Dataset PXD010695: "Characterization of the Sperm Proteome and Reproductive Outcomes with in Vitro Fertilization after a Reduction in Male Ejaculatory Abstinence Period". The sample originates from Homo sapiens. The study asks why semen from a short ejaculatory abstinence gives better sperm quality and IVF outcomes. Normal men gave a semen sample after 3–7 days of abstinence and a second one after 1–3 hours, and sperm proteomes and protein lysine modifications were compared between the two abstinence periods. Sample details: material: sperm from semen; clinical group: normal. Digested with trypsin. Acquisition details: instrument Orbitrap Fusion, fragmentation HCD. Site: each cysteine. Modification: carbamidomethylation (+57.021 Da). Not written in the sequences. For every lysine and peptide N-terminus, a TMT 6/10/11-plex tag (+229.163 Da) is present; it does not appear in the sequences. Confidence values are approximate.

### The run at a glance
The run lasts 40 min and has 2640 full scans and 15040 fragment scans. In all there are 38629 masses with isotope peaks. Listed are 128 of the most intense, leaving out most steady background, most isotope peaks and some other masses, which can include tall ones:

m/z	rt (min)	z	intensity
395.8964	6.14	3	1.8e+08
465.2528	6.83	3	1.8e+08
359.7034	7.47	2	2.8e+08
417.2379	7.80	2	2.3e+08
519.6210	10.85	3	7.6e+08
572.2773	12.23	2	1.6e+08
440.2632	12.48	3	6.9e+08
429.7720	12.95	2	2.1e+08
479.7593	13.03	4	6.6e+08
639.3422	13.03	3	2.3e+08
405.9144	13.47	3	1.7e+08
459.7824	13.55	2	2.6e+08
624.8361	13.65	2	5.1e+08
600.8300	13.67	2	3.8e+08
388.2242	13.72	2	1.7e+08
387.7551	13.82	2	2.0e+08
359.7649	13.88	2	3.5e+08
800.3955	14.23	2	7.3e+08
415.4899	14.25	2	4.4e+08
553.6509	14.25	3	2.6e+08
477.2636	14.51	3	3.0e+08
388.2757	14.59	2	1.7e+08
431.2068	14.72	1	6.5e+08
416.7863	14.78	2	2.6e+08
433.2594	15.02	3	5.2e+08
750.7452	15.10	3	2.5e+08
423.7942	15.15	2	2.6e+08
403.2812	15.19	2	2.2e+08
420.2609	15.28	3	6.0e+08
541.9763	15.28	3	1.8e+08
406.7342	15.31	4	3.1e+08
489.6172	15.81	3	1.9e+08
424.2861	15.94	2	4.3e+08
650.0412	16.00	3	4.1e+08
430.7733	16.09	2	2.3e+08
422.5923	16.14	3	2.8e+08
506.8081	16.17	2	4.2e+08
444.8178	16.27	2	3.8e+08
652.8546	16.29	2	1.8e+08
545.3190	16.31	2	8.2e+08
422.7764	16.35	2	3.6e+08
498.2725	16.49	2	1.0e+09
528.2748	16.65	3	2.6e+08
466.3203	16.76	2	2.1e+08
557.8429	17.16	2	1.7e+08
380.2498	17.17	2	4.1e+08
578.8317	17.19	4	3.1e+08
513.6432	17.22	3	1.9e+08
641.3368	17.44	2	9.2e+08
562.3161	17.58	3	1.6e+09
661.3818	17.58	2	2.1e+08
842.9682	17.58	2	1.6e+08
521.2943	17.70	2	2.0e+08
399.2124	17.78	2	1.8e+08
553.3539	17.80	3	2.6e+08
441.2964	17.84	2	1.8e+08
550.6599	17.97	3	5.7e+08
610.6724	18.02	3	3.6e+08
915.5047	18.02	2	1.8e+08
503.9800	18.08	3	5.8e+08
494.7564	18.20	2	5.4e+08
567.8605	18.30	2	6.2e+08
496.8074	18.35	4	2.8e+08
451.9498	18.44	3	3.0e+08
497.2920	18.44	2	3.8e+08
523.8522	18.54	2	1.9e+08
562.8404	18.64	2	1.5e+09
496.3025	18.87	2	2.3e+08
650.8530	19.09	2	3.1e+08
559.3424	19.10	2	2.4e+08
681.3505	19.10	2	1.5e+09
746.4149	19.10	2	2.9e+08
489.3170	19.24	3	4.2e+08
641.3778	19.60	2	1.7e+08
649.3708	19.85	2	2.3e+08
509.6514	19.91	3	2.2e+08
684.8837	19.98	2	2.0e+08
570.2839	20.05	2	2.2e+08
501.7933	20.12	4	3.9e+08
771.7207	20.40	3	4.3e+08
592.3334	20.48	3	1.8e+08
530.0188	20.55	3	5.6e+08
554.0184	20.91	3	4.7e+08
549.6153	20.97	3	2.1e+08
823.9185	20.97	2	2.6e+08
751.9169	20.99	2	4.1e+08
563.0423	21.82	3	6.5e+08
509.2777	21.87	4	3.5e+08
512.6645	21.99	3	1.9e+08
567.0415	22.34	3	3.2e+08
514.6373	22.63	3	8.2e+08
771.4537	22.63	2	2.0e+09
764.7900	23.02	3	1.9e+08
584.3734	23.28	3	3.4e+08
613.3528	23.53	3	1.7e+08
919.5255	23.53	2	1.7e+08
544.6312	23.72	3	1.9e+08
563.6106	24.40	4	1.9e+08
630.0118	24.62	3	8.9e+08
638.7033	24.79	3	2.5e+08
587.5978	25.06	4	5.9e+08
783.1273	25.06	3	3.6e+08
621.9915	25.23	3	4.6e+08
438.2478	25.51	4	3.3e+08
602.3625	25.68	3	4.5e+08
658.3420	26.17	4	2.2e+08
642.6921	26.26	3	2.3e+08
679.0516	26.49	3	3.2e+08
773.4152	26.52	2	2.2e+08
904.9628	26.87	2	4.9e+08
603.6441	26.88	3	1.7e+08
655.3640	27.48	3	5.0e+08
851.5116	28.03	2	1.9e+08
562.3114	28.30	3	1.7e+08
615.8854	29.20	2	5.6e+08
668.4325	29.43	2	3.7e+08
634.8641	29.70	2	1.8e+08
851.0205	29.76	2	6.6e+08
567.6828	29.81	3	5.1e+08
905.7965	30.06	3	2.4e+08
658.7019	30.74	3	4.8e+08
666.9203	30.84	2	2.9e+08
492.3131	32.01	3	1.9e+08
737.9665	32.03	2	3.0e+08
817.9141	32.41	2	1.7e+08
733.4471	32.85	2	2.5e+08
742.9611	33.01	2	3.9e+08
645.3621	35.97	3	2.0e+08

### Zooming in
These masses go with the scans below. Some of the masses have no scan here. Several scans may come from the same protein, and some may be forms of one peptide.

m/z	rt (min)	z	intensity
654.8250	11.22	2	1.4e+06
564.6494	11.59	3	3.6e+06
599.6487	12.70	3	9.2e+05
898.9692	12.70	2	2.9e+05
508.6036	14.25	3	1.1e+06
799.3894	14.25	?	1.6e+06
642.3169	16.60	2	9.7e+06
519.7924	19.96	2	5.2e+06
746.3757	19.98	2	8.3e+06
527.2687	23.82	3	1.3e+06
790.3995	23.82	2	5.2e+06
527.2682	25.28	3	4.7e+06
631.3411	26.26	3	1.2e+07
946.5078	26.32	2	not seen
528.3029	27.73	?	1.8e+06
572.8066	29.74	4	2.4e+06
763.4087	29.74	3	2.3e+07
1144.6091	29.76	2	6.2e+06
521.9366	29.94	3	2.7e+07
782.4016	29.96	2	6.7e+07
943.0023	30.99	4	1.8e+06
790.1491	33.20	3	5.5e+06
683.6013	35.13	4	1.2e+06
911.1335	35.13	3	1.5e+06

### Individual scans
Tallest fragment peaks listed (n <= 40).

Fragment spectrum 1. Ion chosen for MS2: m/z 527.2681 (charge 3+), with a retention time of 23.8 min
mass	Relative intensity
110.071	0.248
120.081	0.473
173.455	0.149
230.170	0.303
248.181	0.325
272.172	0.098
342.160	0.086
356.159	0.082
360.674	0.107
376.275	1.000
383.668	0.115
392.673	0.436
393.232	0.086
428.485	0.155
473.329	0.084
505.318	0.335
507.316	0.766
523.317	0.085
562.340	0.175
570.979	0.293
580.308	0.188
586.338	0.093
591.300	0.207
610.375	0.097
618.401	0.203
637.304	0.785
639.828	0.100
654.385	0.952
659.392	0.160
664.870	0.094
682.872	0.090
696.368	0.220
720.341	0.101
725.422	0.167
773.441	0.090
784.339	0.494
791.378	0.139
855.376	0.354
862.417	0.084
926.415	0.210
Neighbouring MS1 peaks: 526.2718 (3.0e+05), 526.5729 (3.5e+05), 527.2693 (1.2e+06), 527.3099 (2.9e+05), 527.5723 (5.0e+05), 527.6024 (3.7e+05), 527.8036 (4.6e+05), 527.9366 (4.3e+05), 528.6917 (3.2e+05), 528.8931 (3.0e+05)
Putative peptide: YEDM[Oxidation]AAFMK
Confidence in the match: 0.99
Peaks accounted for:
- 376.28: y1+
- 654.39: y3+
- 637.30: b3+
- 507.32: y2+
- 784.34: b4+
- 120.08: immonium F
- 855.38: b5+
- 230.17: tag ion
- 926.42: b6+
- 725.42: y4+
- 791.38: b5-CH4SO+
- 720.34: b4-CH4SO+
- 393.23: b1+
- 862.42: b6-CH4SO+

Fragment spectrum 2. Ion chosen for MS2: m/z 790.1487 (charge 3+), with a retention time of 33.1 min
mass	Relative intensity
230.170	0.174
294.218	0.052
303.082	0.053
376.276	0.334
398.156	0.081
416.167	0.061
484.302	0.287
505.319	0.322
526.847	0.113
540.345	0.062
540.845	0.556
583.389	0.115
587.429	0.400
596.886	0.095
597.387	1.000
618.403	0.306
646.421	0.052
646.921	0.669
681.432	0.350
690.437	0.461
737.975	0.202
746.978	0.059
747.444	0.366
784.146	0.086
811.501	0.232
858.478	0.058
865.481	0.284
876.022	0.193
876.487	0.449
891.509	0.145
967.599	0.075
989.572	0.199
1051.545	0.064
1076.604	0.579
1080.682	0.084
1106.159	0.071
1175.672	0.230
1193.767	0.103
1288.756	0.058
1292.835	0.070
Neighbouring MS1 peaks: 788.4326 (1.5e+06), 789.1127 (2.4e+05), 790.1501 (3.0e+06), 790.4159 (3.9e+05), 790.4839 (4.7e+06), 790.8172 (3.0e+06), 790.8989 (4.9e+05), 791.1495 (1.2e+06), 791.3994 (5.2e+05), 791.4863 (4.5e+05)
Putative peptide: KPPGELLVSLEELEK
Confidence in the match: 0.99
Peaks accounted for:
- 597.39: b7++
- 646.92: b8++
- 1076.60: y7+
- 540.85: b6++
- 690.44: b9++
- 876.49: y5+
- 587.43: b1+
- 747.44: y4+
- 681.43: b9-H2O++
- 376.28: y1+
- 505.32: y2+
- 618.40: y3+
- 484.30: b5++
- 811.50: b11++
- 1175.67: y8+
- 737.98: b10-H2O++
- 989.57: y6+
- 876.02: b12++
- 230.17: tag ion
- 891.51: y14++
- 1193.77: b7+
- 784.15: precursor-H2O+++
- 1080.68: b6+
- 967.60: b5+
- 1292.84: b8+
- 746.98: b10++
- 1288.76: y9+
- 858.48: y5-H2O+
- 294.22: b1++

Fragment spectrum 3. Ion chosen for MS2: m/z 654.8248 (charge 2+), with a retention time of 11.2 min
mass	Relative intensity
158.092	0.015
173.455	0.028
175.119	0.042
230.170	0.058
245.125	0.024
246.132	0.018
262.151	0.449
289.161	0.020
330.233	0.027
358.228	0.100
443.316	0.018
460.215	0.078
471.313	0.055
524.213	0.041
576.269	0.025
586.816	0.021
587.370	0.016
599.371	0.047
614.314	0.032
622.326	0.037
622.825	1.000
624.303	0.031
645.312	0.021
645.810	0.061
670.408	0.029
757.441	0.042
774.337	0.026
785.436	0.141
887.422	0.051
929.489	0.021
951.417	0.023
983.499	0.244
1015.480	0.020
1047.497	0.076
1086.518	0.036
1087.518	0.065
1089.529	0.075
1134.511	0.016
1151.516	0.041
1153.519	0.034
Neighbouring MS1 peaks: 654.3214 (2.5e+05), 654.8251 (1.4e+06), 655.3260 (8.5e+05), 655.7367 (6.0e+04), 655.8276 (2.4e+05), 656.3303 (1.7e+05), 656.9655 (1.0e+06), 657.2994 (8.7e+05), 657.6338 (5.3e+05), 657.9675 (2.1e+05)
Putative peptide: QIQADM[Oxidation]DSR
Confidence in the match: 0.99
Peaks accounted for:
- 622.83: precursor-CH4SO++
- 262.15: y2+
- 983.50: b7-CH4SO+
- 785.44: b5+
- 358.23: b1+
- 460.22: y4-CH4SO+
- 1047.50: b7+
- 230.17: tag ion
- 471.31: b2+
- 887.42: y8-CH4SO+
- 599.37: b3+
- 757.44: a5+
- 175.12: y1+
- 524.21: y4+
- 670.41: b4+
- 330.23: a1+
- 774.34: y7-CH4SO+
- 245.13: y2-NH3+
- 951.42: y8+
- 443.32: a2+
- 158.09: y1-NH3+

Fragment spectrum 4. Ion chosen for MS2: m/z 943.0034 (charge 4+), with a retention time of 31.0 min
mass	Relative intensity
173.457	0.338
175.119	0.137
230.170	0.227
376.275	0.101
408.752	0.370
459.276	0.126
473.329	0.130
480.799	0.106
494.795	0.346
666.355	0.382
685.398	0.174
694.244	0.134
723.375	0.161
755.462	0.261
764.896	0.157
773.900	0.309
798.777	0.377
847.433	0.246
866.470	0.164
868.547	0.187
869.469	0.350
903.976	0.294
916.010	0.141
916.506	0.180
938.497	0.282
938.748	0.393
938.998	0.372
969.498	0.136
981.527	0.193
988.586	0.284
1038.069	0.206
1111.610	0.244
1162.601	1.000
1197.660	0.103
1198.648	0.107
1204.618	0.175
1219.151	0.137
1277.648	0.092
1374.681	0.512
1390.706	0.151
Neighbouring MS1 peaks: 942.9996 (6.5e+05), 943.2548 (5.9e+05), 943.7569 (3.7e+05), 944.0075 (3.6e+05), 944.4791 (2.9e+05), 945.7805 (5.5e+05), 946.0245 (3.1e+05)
Putative peptide: NKDTAPMDNTFLMVKPN[Deamidated]GPGFTGGGFPLR as its M+1 isotope
Confidence in the match: 0.90
Peaks accounted for:
- 1162.60: y12+
- 1374.68: y14+
- 938.75: precursor-NH3++++ iso1
- 666.36: b8++
- 798.78: b15+++
- 939.00: precursor-NH3++++ iso2
- 408.75: b3++
- 869.47: b17+++
- 494.80: b5++
- 773.90: b10++
- 903.98: b12++
- 988.59: b5+
- 938.50: precursor-NH3++++
- 847.43: b11++
- 1111.61: y19++
- 230.17: tag ion
- 1038.07: y18++
- 981.53: y17++
- 916.51: y16++ iso1
- 866.47: y15++
- 723.38: b9++
- 764.90: b10-H2O++
- 1390.71: y24++
- 916.01: y16++
- 1219.15: y21++
- 175.12: y1+
- 969.50: b13++
- 459.28: b4++
- 1197.66: b15++

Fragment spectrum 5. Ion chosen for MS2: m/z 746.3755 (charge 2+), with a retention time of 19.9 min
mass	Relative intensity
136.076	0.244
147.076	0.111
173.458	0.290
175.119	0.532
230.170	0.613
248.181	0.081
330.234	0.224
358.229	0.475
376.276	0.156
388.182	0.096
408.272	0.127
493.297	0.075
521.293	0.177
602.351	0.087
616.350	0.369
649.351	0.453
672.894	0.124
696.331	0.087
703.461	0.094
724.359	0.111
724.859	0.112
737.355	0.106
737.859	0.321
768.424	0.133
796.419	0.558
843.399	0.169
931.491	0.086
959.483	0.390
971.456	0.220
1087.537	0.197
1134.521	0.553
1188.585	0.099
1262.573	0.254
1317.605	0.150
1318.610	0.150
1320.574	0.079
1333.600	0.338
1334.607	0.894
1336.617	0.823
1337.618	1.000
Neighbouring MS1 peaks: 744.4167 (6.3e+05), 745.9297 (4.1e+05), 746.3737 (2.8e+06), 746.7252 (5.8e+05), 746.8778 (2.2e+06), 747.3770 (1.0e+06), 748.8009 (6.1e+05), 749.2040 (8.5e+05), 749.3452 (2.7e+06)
Putative peptide: QYQFYQTER
Confidence in the match: 0.99
Peaks accounted for:
- 230.17: tag ion
- 796.42: b4+
- 1134.52: y8+
- 175.12: y1+
- 358.23: b1+
- 649.35: b3+
- 959.48: b5+
- 737.86: precursor-NH3++
- 136.08: immonium Y
- 330.23: a1+
- 971.46: y7+
- 1087.54: b6+
- 521.29: b2+
- 843.40: y6+
- 768.42: a4+
- 1188.59: b7+
- 388.18: y3-NH3+
- 696.33: y5+
- 931.49: a5+
- 493.30: a2+

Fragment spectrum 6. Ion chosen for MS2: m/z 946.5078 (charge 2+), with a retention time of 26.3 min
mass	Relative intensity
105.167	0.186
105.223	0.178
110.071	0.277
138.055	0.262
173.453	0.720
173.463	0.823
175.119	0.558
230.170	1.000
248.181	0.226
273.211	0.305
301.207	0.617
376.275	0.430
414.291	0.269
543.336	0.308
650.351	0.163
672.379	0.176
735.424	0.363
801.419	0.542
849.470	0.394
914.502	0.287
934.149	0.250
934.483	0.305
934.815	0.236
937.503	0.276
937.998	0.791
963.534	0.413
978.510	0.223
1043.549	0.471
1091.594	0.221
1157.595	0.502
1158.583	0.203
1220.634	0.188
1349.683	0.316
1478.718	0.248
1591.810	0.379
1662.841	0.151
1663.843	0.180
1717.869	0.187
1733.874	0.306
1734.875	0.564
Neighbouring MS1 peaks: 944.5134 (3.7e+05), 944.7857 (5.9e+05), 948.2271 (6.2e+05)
Putative peptide: ALEEELENPLNVHR
Confidence in the match: 0.99
Peaks accounted for:
- 230.17: tag ion
- 938.00: precursor-NH3++
- 301.21: b1+
- 175.12: y1+
- 801.42: b5+
- 1157.60: b8+
- 1043.55: b7+
- 849.47: y7+
- 1591.81: y13+
- 735.42: y6+
- 1349.68: y11+
- 543.34: b3+
- 273.21: a1+
- 914.50: b6+
- 110.07: immonium H
- 937.50: precursor-H2O++
- 414.29: b2+
- 1478.72: y12+
- 978.51: y8+
- 1091.59: y9+
- 1220.63: y10+
- 672.38: b4+

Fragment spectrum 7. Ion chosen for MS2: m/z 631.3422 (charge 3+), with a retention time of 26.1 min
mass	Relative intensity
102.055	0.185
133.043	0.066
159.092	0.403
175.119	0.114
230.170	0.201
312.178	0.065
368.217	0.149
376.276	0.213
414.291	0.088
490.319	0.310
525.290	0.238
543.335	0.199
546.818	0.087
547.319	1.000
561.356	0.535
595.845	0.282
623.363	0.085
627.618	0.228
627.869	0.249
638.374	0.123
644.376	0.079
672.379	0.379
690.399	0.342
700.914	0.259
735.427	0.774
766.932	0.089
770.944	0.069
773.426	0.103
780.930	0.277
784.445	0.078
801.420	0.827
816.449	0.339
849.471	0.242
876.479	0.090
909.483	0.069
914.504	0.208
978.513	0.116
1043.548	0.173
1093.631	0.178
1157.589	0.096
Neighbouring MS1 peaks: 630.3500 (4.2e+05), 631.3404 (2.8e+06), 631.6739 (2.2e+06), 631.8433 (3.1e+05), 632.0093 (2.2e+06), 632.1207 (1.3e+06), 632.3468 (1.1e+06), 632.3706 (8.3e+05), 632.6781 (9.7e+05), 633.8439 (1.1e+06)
The same neutral mass as scan 6, at another charge and at about the same time. Shared peaks include that scan's b5+, b6+, b7+, b8+, y1+, y6+, y7+ and y8+.
Putative peptide: ALEEELENPLNVHR
Confidence in the match: 0.99
Peaks accounted for:
- 801.42: b5+
- 735.43: y6+
- 672.38: b4+
- 849.47: y7+
- 525.29: y4+
- 914.50: b6+
- 230.17: tag ion
- 543.34: b3+
- 102.06: immonium E
- 1043.55: b7+
- 368.22: y6++
- 638.37: y5+
- 978.51: y8+
- 175.12: y1+
- 773.43: a5+
- 1157.59: b8+
- 414.29: b2+
- 312.18: y2+

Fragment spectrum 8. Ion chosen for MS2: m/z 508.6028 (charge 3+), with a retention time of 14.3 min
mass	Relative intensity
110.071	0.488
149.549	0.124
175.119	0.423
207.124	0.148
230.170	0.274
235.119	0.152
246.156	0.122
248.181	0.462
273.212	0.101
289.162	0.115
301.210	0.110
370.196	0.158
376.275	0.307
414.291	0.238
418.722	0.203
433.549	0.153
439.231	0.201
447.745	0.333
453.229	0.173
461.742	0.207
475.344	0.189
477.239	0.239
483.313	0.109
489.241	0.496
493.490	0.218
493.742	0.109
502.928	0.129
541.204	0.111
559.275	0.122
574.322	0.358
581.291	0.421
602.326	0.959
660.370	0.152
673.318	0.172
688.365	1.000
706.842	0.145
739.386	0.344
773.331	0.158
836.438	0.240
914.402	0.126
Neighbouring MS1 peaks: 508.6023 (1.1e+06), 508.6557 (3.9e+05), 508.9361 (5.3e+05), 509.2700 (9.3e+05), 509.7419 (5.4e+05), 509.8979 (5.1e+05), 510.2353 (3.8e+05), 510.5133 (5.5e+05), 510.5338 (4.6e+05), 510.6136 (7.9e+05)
Putative peptide: ALCNPHIQADR
Confidence in the match: 0.99
Peaks accounted for:
- 688.37: b4+
- 602.33: y5+
- 489.24: y4+
- 110.07: immonium H
- 175.12: y1+
- 574.32: b3+
- 739.39: y6+
- 230.17: tag ion
- 836.44: y7+
- 414.29: b2+
- 461.74: b6++
- 418.72: y7++
- 453.23: b6-NH3++
- 370.20: y6++
- 235.12: internal PH
- 660.37: a4+
- 207.12: internal PH-CO
- 502.93: precursor-NH3+++
- 301.21: b1+
- 273.21: a1+

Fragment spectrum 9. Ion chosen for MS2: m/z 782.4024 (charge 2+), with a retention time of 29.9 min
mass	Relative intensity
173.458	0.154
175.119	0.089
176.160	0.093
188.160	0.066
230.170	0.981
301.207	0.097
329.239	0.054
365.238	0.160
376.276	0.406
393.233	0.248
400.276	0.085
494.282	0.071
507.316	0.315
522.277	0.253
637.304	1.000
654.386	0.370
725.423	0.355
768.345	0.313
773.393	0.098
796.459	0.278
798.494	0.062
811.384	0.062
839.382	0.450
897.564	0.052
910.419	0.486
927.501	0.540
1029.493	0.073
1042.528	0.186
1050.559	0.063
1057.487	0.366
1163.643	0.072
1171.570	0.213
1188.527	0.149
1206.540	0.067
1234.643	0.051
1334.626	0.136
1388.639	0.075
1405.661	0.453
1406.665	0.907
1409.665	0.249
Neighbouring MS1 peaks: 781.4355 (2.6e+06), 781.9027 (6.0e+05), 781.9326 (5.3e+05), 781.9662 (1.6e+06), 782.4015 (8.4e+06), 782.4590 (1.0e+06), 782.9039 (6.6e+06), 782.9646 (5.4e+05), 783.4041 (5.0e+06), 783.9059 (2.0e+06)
Relative to scan 1, the neutral mass is about 15.99 Da lighter. Shared peaks include that scan's b1+, b3+, y1+, y2+, y3+ and y4+. Shifted by that mass: that scan's b4+ to 768.35, b5+ to 839.38, b6+ to 910.42.
Putative peptide: YEDMAAFMK
Confidence in the match: 0.99
Peaks accounted for:
- 637.30: b3+
- 230.17: tag ion
- 927.50: y6+
- 910.42: b6+
- 839.38: b5+
- 376.28: y1+
- 654.39: y3+
- 1057.49: b7+
- 725.42: y4+
- 507.32: y2+
- 768.35: b4+
- 796.46: y5+
- 522.28: b2+
- 393.23: b1+
- 1171.57: y8+
- 1042.53: y7+
- 365.24: a1+
- 1188.53: b8+
- 773.39: precursor-H2O++
- 1029.49: a7+
- 494.28: a2+
- 811.38: a5+

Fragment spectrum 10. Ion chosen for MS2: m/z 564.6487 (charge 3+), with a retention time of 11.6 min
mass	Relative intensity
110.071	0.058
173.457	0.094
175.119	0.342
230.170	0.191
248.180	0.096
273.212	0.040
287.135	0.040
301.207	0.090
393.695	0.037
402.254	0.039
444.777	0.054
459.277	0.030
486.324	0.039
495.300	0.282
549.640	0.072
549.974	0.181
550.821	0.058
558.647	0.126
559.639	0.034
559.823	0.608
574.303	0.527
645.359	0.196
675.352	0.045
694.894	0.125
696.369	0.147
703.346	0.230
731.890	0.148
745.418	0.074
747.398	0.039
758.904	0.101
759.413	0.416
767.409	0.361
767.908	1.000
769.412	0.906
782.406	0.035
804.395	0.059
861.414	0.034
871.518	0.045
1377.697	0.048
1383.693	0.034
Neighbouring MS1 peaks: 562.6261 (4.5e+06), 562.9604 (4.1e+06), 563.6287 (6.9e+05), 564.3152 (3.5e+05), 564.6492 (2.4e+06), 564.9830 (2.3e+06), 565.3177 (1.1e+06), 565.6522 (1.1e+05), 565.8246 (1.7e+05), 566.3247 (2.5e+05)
Putative peptide: ATGDETGAKVER
Confidence in the match: 0.99
Peaks accounted for:
- 559.82: y8++
- 574.30: b4+
- 759.41: b11++
- 175.12: y1+
- 495.30: y7++
- 703.35: b5+
- 645.36: b9++
- 230.17: tag ion
- 696.37: y11++
- 558.65: precursor-H2O+++
- 694.89: b10++
- 301.21: b1+
- 804.40: b6+
- 550.82: y8-H2O++
- 444.78: y6++
- 675.35: a5+
- 871.52: y6-NH3+
- 287.14: y2-NH3+
- 273.21: a1+
- 486.32: internal GAK
- 402.25: b2+
- 861.41: b7+
- 459.28: b3+

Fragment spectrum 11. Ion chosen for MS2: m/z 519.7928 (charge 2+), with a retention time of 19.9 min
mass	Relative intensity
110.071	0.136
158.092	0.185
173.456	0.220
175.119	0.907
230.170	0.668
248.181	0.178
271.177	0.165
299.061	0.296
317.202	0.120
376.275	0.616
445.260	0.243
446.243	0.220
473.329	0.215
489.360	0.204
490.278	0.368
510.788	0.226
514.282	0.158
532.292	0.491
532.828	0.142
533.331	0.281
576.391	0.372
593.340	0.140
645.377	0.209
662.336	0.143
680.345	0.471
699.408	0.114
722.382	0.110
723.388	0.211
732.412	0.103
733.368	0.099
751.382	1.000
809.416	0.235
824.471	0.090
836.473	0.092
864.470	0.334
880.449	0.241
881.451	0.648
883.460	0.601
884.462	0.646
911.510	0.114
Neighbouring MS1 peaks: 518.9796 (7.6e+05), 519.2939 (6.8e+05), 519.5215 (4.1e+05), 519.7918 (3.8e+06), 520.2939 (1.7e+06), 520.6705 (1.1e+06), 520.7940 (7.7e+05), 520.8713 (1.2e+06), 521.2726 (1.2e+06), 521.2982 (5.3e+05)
Putative peptide: SEFSALR
Confidence in the match: 0.95
Peaks accounted for:
- 751.38: b5+
- 175.12: y1+
- 230.17: tag ion
- 680.35: b4+
- 864.47: b6+
- 510.79: precursor-H2O++
- 446.24: b2+
- 723.39: a5+
- 158.09: y1-NH3+
- 271.18: y2-NH3+
- 662.34: b4-H2O+
- 593.34: y5+
- 317.20: b1+
- 722.38: y6+
- 733.37: b5-H2O+
- 836.47: a6+

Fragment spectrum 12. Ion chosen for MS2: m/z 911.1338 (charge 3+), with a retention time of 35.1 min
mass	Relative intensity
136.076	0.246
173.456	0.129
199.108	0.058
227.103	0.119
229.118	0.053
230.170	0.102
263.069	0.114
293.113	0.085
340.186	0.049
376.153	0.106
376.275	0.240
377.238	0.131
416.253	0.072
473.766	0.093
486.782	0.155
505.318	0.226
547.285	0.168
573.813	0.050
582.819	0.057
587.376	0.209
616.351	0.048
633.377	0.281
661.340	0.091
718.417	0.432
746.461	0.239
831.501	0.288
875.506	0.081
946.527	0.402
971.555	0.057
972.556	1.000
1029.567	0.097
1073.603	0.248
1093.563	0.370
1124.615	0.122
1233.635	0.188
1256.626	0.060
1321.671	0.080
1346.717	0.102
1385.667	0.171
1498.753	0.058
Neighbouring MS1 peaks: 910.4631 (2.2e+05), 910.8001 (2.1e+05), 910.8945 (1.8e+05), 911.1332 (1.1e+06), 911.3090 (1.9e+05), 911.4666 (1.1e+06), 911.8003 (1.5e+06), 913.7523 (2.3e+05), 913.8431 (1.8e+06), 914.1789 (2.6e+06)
Putative peptide: FPLMLDM[Oxidation]YELCTPELQEK
Confidence in the match: 0.99
Peaks accounted for:
- 972.56: y6+
- 718.42: b4+
- 946.53: b6+
- 1093.56: b7+
- 831.50: b5+
- 633.38: y3+
- 1073.60: y7+
- 136.08: immonium Y
- 376.28: y1+
- 746.46: y4+
- 505.32: y2+
- 587.38: b3+
- 1233.64: y8+
- 1385.67: b9+
- 486.78: y6++
- 377.24: b1+
- 227.10: internal PE
- 263.07: internal DM[Oxidation]
- 376.15: internal LDM[Oxidation]
- 1346.72: y9+
- 230.17: tag ion
- 1029.57: b7-CH4SO+
- 293.11: internal YE
- 875.51: y5+
- 1321.67: b9-CH4SO+
- 1256.63: b8+
- 1498.75: b10+
- 199.11: internal TP
- 229.12: internal LD
- 340.19: internal PEL
- 616.35: y3-NH3+

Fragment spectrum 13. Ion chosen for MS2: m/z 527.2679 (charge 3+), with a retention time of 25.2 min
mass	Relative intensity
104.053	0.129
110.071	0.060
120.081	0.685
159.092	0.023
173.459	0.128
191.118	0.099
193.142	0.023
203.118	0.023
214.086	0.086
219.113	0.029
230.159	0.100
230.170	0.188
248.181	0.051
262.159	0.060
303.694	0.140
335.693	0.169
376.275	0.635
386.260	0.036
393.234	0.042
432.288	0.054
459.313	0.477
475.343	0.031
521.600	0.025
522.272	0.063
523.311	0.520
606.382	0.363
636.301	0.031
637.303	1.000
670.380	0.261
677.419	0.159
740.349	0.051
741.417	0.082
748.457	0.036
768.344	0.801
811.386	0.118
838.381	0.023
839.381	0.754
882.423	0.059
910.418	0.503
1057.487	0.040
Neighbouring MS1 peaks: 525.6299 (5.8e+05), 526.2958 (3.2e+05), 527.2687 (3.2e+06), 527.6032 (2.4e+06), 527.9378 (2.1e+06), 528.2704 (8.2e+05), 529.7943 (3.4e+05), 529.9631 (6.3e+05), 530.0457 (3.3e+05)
The same precursor as scan 1. A modification may sit on another residue here, which would move the fragments between the two sites. The peaks in common include that scan's b1+, b3+ and y1+.
Putative peptide: YEDMAAFM[Oxidation]K
Confidence in the match: 0.99
Peaks accounted for:
- 637.30: b3+
- 768.34: b4+
- 839.38: b5+
- 120.08: immonium F
- 376.28: y1+
- 523.31: y2+
- 910.42: b6+
- 459.31: y2-CH4SO+
- 606.38: y3-CH4SO+
- 670.38: y3+
- 230.17: tag ion
- 335.69: y3++
- 677.42: y4-CH4SO+
- 303.69: y3-CH4SO++
- 104.05: immonium M
- 811.39: a5+
- 230.16: y2-CH4SO++
- 191.12: internal AF-CO
- 741.42: y4+
- 522.27: b2+
- 262.16: y2++
- 882.42: a6+
- 740.35: a4+
- 393.23: b1+
- 1057.49: b7+
- 748.46: y5-CH4SO+
- 219.11: internal AF

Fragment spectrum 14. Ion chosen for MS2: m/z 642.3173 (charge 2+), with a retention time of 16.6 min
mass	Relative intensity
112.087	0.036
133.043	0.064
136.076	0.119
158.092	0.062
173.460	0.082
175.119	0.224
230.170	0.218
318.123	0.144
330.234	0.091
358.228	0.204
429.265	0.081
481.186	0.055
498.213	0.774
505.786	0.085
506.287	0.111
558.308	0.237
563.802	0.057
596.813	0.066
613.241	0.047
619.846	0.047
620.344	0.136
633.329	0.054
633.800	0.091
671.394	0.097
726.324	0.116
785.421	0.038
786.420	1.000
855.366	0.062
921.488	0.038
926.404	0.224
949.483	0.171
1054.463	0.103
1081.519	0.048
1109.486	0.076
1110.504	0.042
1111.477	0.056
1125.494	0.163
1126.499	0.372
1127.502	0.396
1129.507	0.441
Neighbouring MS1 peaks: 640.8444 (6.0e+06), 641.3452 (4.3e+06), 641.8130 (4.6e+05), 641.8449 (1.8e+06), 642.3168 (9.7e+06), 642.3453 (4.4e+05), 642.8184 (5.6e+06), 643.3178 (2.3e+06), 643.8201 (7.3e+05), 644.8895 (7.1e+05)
Putative peptide: QAELDYCR
Confidence in the match: 0.99
Peaks accounted for:
- 786.42: b5+
- 498.21: y3+
- 558.31: b3+
- 175.12: y1+
- 926.40: y7+
- 230.17: tag ion
- 358.23: b1+
- 949.48: b6+
- 318.12: y2-NH3+
- 136.08: immonium Y
- 726.32: y5+
- 671.39: b4+
- 330.23: a1+
- 633.80: precursor-NH3++
- 429.27: b2+
- 133.04: immonium C(cam)
- 158.09: y1-NH3+
- 855.37: y6+
- 481.19: y3-NH3+
- 613.24: y4+
- 921.49: a6+
- 112.09: immonium R-NH3

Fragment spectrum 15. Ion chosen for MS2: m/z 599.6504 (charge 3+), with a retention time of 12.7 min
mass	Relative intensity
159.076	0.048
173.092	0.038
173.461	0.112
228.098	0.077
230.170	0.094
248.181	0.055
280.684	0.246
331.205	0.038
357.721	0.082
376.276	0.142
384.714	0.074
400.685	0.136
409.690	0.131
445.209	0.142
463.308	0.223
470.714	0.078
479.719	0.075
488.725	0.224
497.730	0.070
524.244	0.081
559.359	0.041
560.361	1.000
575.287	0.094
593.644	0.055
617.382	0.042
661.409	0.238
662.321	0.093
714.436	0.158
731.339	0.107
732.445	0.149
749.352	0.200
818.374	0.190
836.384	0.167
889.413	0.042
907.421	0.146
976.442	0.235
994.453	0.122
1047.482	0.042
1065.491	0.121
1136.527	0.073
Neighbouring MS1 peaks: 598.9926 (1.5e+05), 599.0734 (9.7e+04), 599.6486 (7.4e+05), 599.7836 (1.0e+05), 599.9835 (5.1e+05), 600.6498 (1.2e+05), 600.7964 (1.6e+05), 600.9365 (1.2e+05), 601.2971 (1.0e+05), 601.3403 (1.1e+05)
Putative peptide: ETDSSSASAATPSK
Confidence in the match: 0.99
Peaks accounted for:
- 560.36: y3+
- 280.68: y3++
- 661.41: y4+
- 976.44: b8-H2O+
- 463.31: y2+
- 749.35: b5+
- 818.37: b6-H2O+
- 836.38: b6+
- 714.44: y5-H2O+
- 732.45: y5+
- 907.42: b7+
- 376.28: y1+
- 994.45: b8+
- 1065.49: b9+
- 731.34: b5-H2O+
- 575.29: b3+
- 230.17: tag ion
- 662.32: b4+
- 357.72: y5-H2O++
- 1136.53: b10+
- 593.64: precursor-H2O+++
- 159.08: internal SA
- 1047.48: b9-H2O+
- 889.41: b7-H2O+
- 331.21: y4++
- 173.09: internal AT

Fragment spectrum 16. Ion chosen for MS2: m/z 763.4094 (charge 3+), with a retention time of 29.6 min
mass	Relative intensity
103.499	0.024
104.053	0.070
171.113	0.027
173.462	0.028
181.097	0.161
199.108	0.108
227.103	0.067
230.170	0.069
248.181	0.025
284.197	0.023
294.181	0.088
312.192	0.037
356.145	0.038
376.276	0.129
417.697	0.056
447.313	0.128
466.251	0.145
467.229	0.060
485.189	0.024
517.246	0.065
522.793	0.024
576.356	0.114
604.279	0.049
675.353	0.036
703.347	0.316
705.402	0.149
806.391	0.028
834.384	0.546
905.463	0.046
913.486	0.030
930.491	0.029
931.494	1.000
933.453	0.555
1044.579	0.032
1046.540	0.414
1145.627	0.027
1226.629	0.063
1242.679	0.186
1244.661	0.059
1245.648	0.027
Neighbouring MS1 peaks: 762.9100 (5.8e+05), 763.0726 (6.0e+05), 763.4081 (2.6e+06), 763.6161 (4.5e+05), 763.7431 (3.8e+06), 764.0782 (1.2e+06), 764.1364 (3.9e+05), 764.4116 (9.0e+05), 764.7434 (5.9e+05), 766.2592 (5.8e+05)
Putative peptide: DGDSVMVLPTIPEEEAK
Confidence in the match: 0.99
Peaks accounted for:
- 931.49: y6+
- 933.45: b7+
- 834.38: b6+
- 1046.54: b8+
- 703.35: b5+
- 1242.68: y9+
- 181.10: internal PT-H2O
- 705.40: y4+
- 466.25: y6++
- 376.28: y1+
- 447.31: y2+
- 576.36: y3+
- 199.11: internal PT
- 294.18: internal LPT-H2O
- 104.05: immonium M
- 230.17: tag ion
- 227.10: internal PE
- 517.25: b3+
- 1226.63: b10-H2O+
- 604.28: b4+
- 905.46: a7+
- 356.15: internal PEE
- 312.19: internal LPT
- 675.35: a5+
- 1044.58: y7+
- 913.49: y6-H2O+
- 806.39: a6+
- 171.11: internal PT-CO
- 1145.63: y8+
- 485.19: internal PEEE
- 522.79: y7++

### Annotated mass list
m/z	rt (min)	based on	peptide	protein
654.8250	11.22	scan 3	QIQADM[Oxidation]DSR	CFAP58
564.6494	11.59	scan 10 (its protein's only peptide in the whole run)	ATGDETGAKVER	RPS3A (rests on one peptide)
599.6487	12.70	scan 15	ETDSSSASAATPSK	USP14
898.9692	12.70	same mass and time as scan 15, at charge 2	ETDSSSASAATPSK	USP14
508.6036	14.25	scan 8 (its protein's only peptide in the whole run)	ALCNPHIQADR	AP4B1 (rests on one peptide)
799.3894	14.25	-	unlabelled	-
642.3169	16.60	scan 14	QAELDYCR	CFAP210
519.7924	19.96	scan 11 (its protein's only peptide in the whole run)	SEFSALR	MCUR1 (rests on one peptide)
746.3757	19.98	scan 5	QYQFYQTER	CFAP210
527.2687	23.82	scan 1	YEDM[Oxidation]AAFMK	SFN
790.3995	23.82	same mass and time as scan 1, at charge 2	YEDM[Oxidation]AAFMK	SFN
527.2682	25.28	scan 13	YEDMAAFM[Oxidation]K	SFN
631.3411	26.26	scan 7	ALEEELENPLNVHR	CFAP58
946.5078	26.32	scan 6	ALEEELENPLNVHR	CFAP58
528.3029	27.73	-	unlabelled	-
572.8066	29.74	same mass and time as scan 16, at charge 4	DGDSVMVLPTIPEEEAK	PRDX6
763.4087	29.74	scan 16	DGDSVMVLPTIPEEEAK	PRDX6
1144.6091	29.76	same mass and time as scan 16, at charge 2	DGDSVMVLPTIPEEEAK	PRDX6
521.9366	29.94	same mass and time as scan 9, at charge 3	YEDMAAFMK	SFN
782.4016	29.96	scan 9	YEDMAAFMK	SFN
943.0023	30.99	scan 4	NKDTAPMDNTFLMVKPN[Deamidated]GPGFTGGGFPLR as its M+1 isotope	CFAP58
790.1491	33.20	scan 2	KPPGELLVSLEELEK	VPS13A
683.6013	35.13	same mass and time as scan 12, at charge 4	FPLMLDM[Oxidation]YELCTPELQEK	USP14
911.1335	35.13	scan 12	FPLMLDM[Oxidation]YELCTPELQEK	USP14

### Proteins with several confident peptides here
- Scans 3, 4, 6 and 7: 3 peptides of Cilia- and flagella-associated protein 58 (CFAP58, Q5T655). These scans cover residues 227-235, 699-712 and 838-866 of its 872 residues.
- Scans 5 and 14: 2 peptides of Cilia- and flagella- associated protein 210 (CFAP210, Q0VFZ6). These scans cover residues 143-151 and 451-458 of its 552 residues.
- Scans 12 and 15: 2 peptides of Ubiquitin carboxyl-terminal hydrolase 14 (USP14, P54578). These scans cover residues 225-238 and 349-366 of its 494 residues.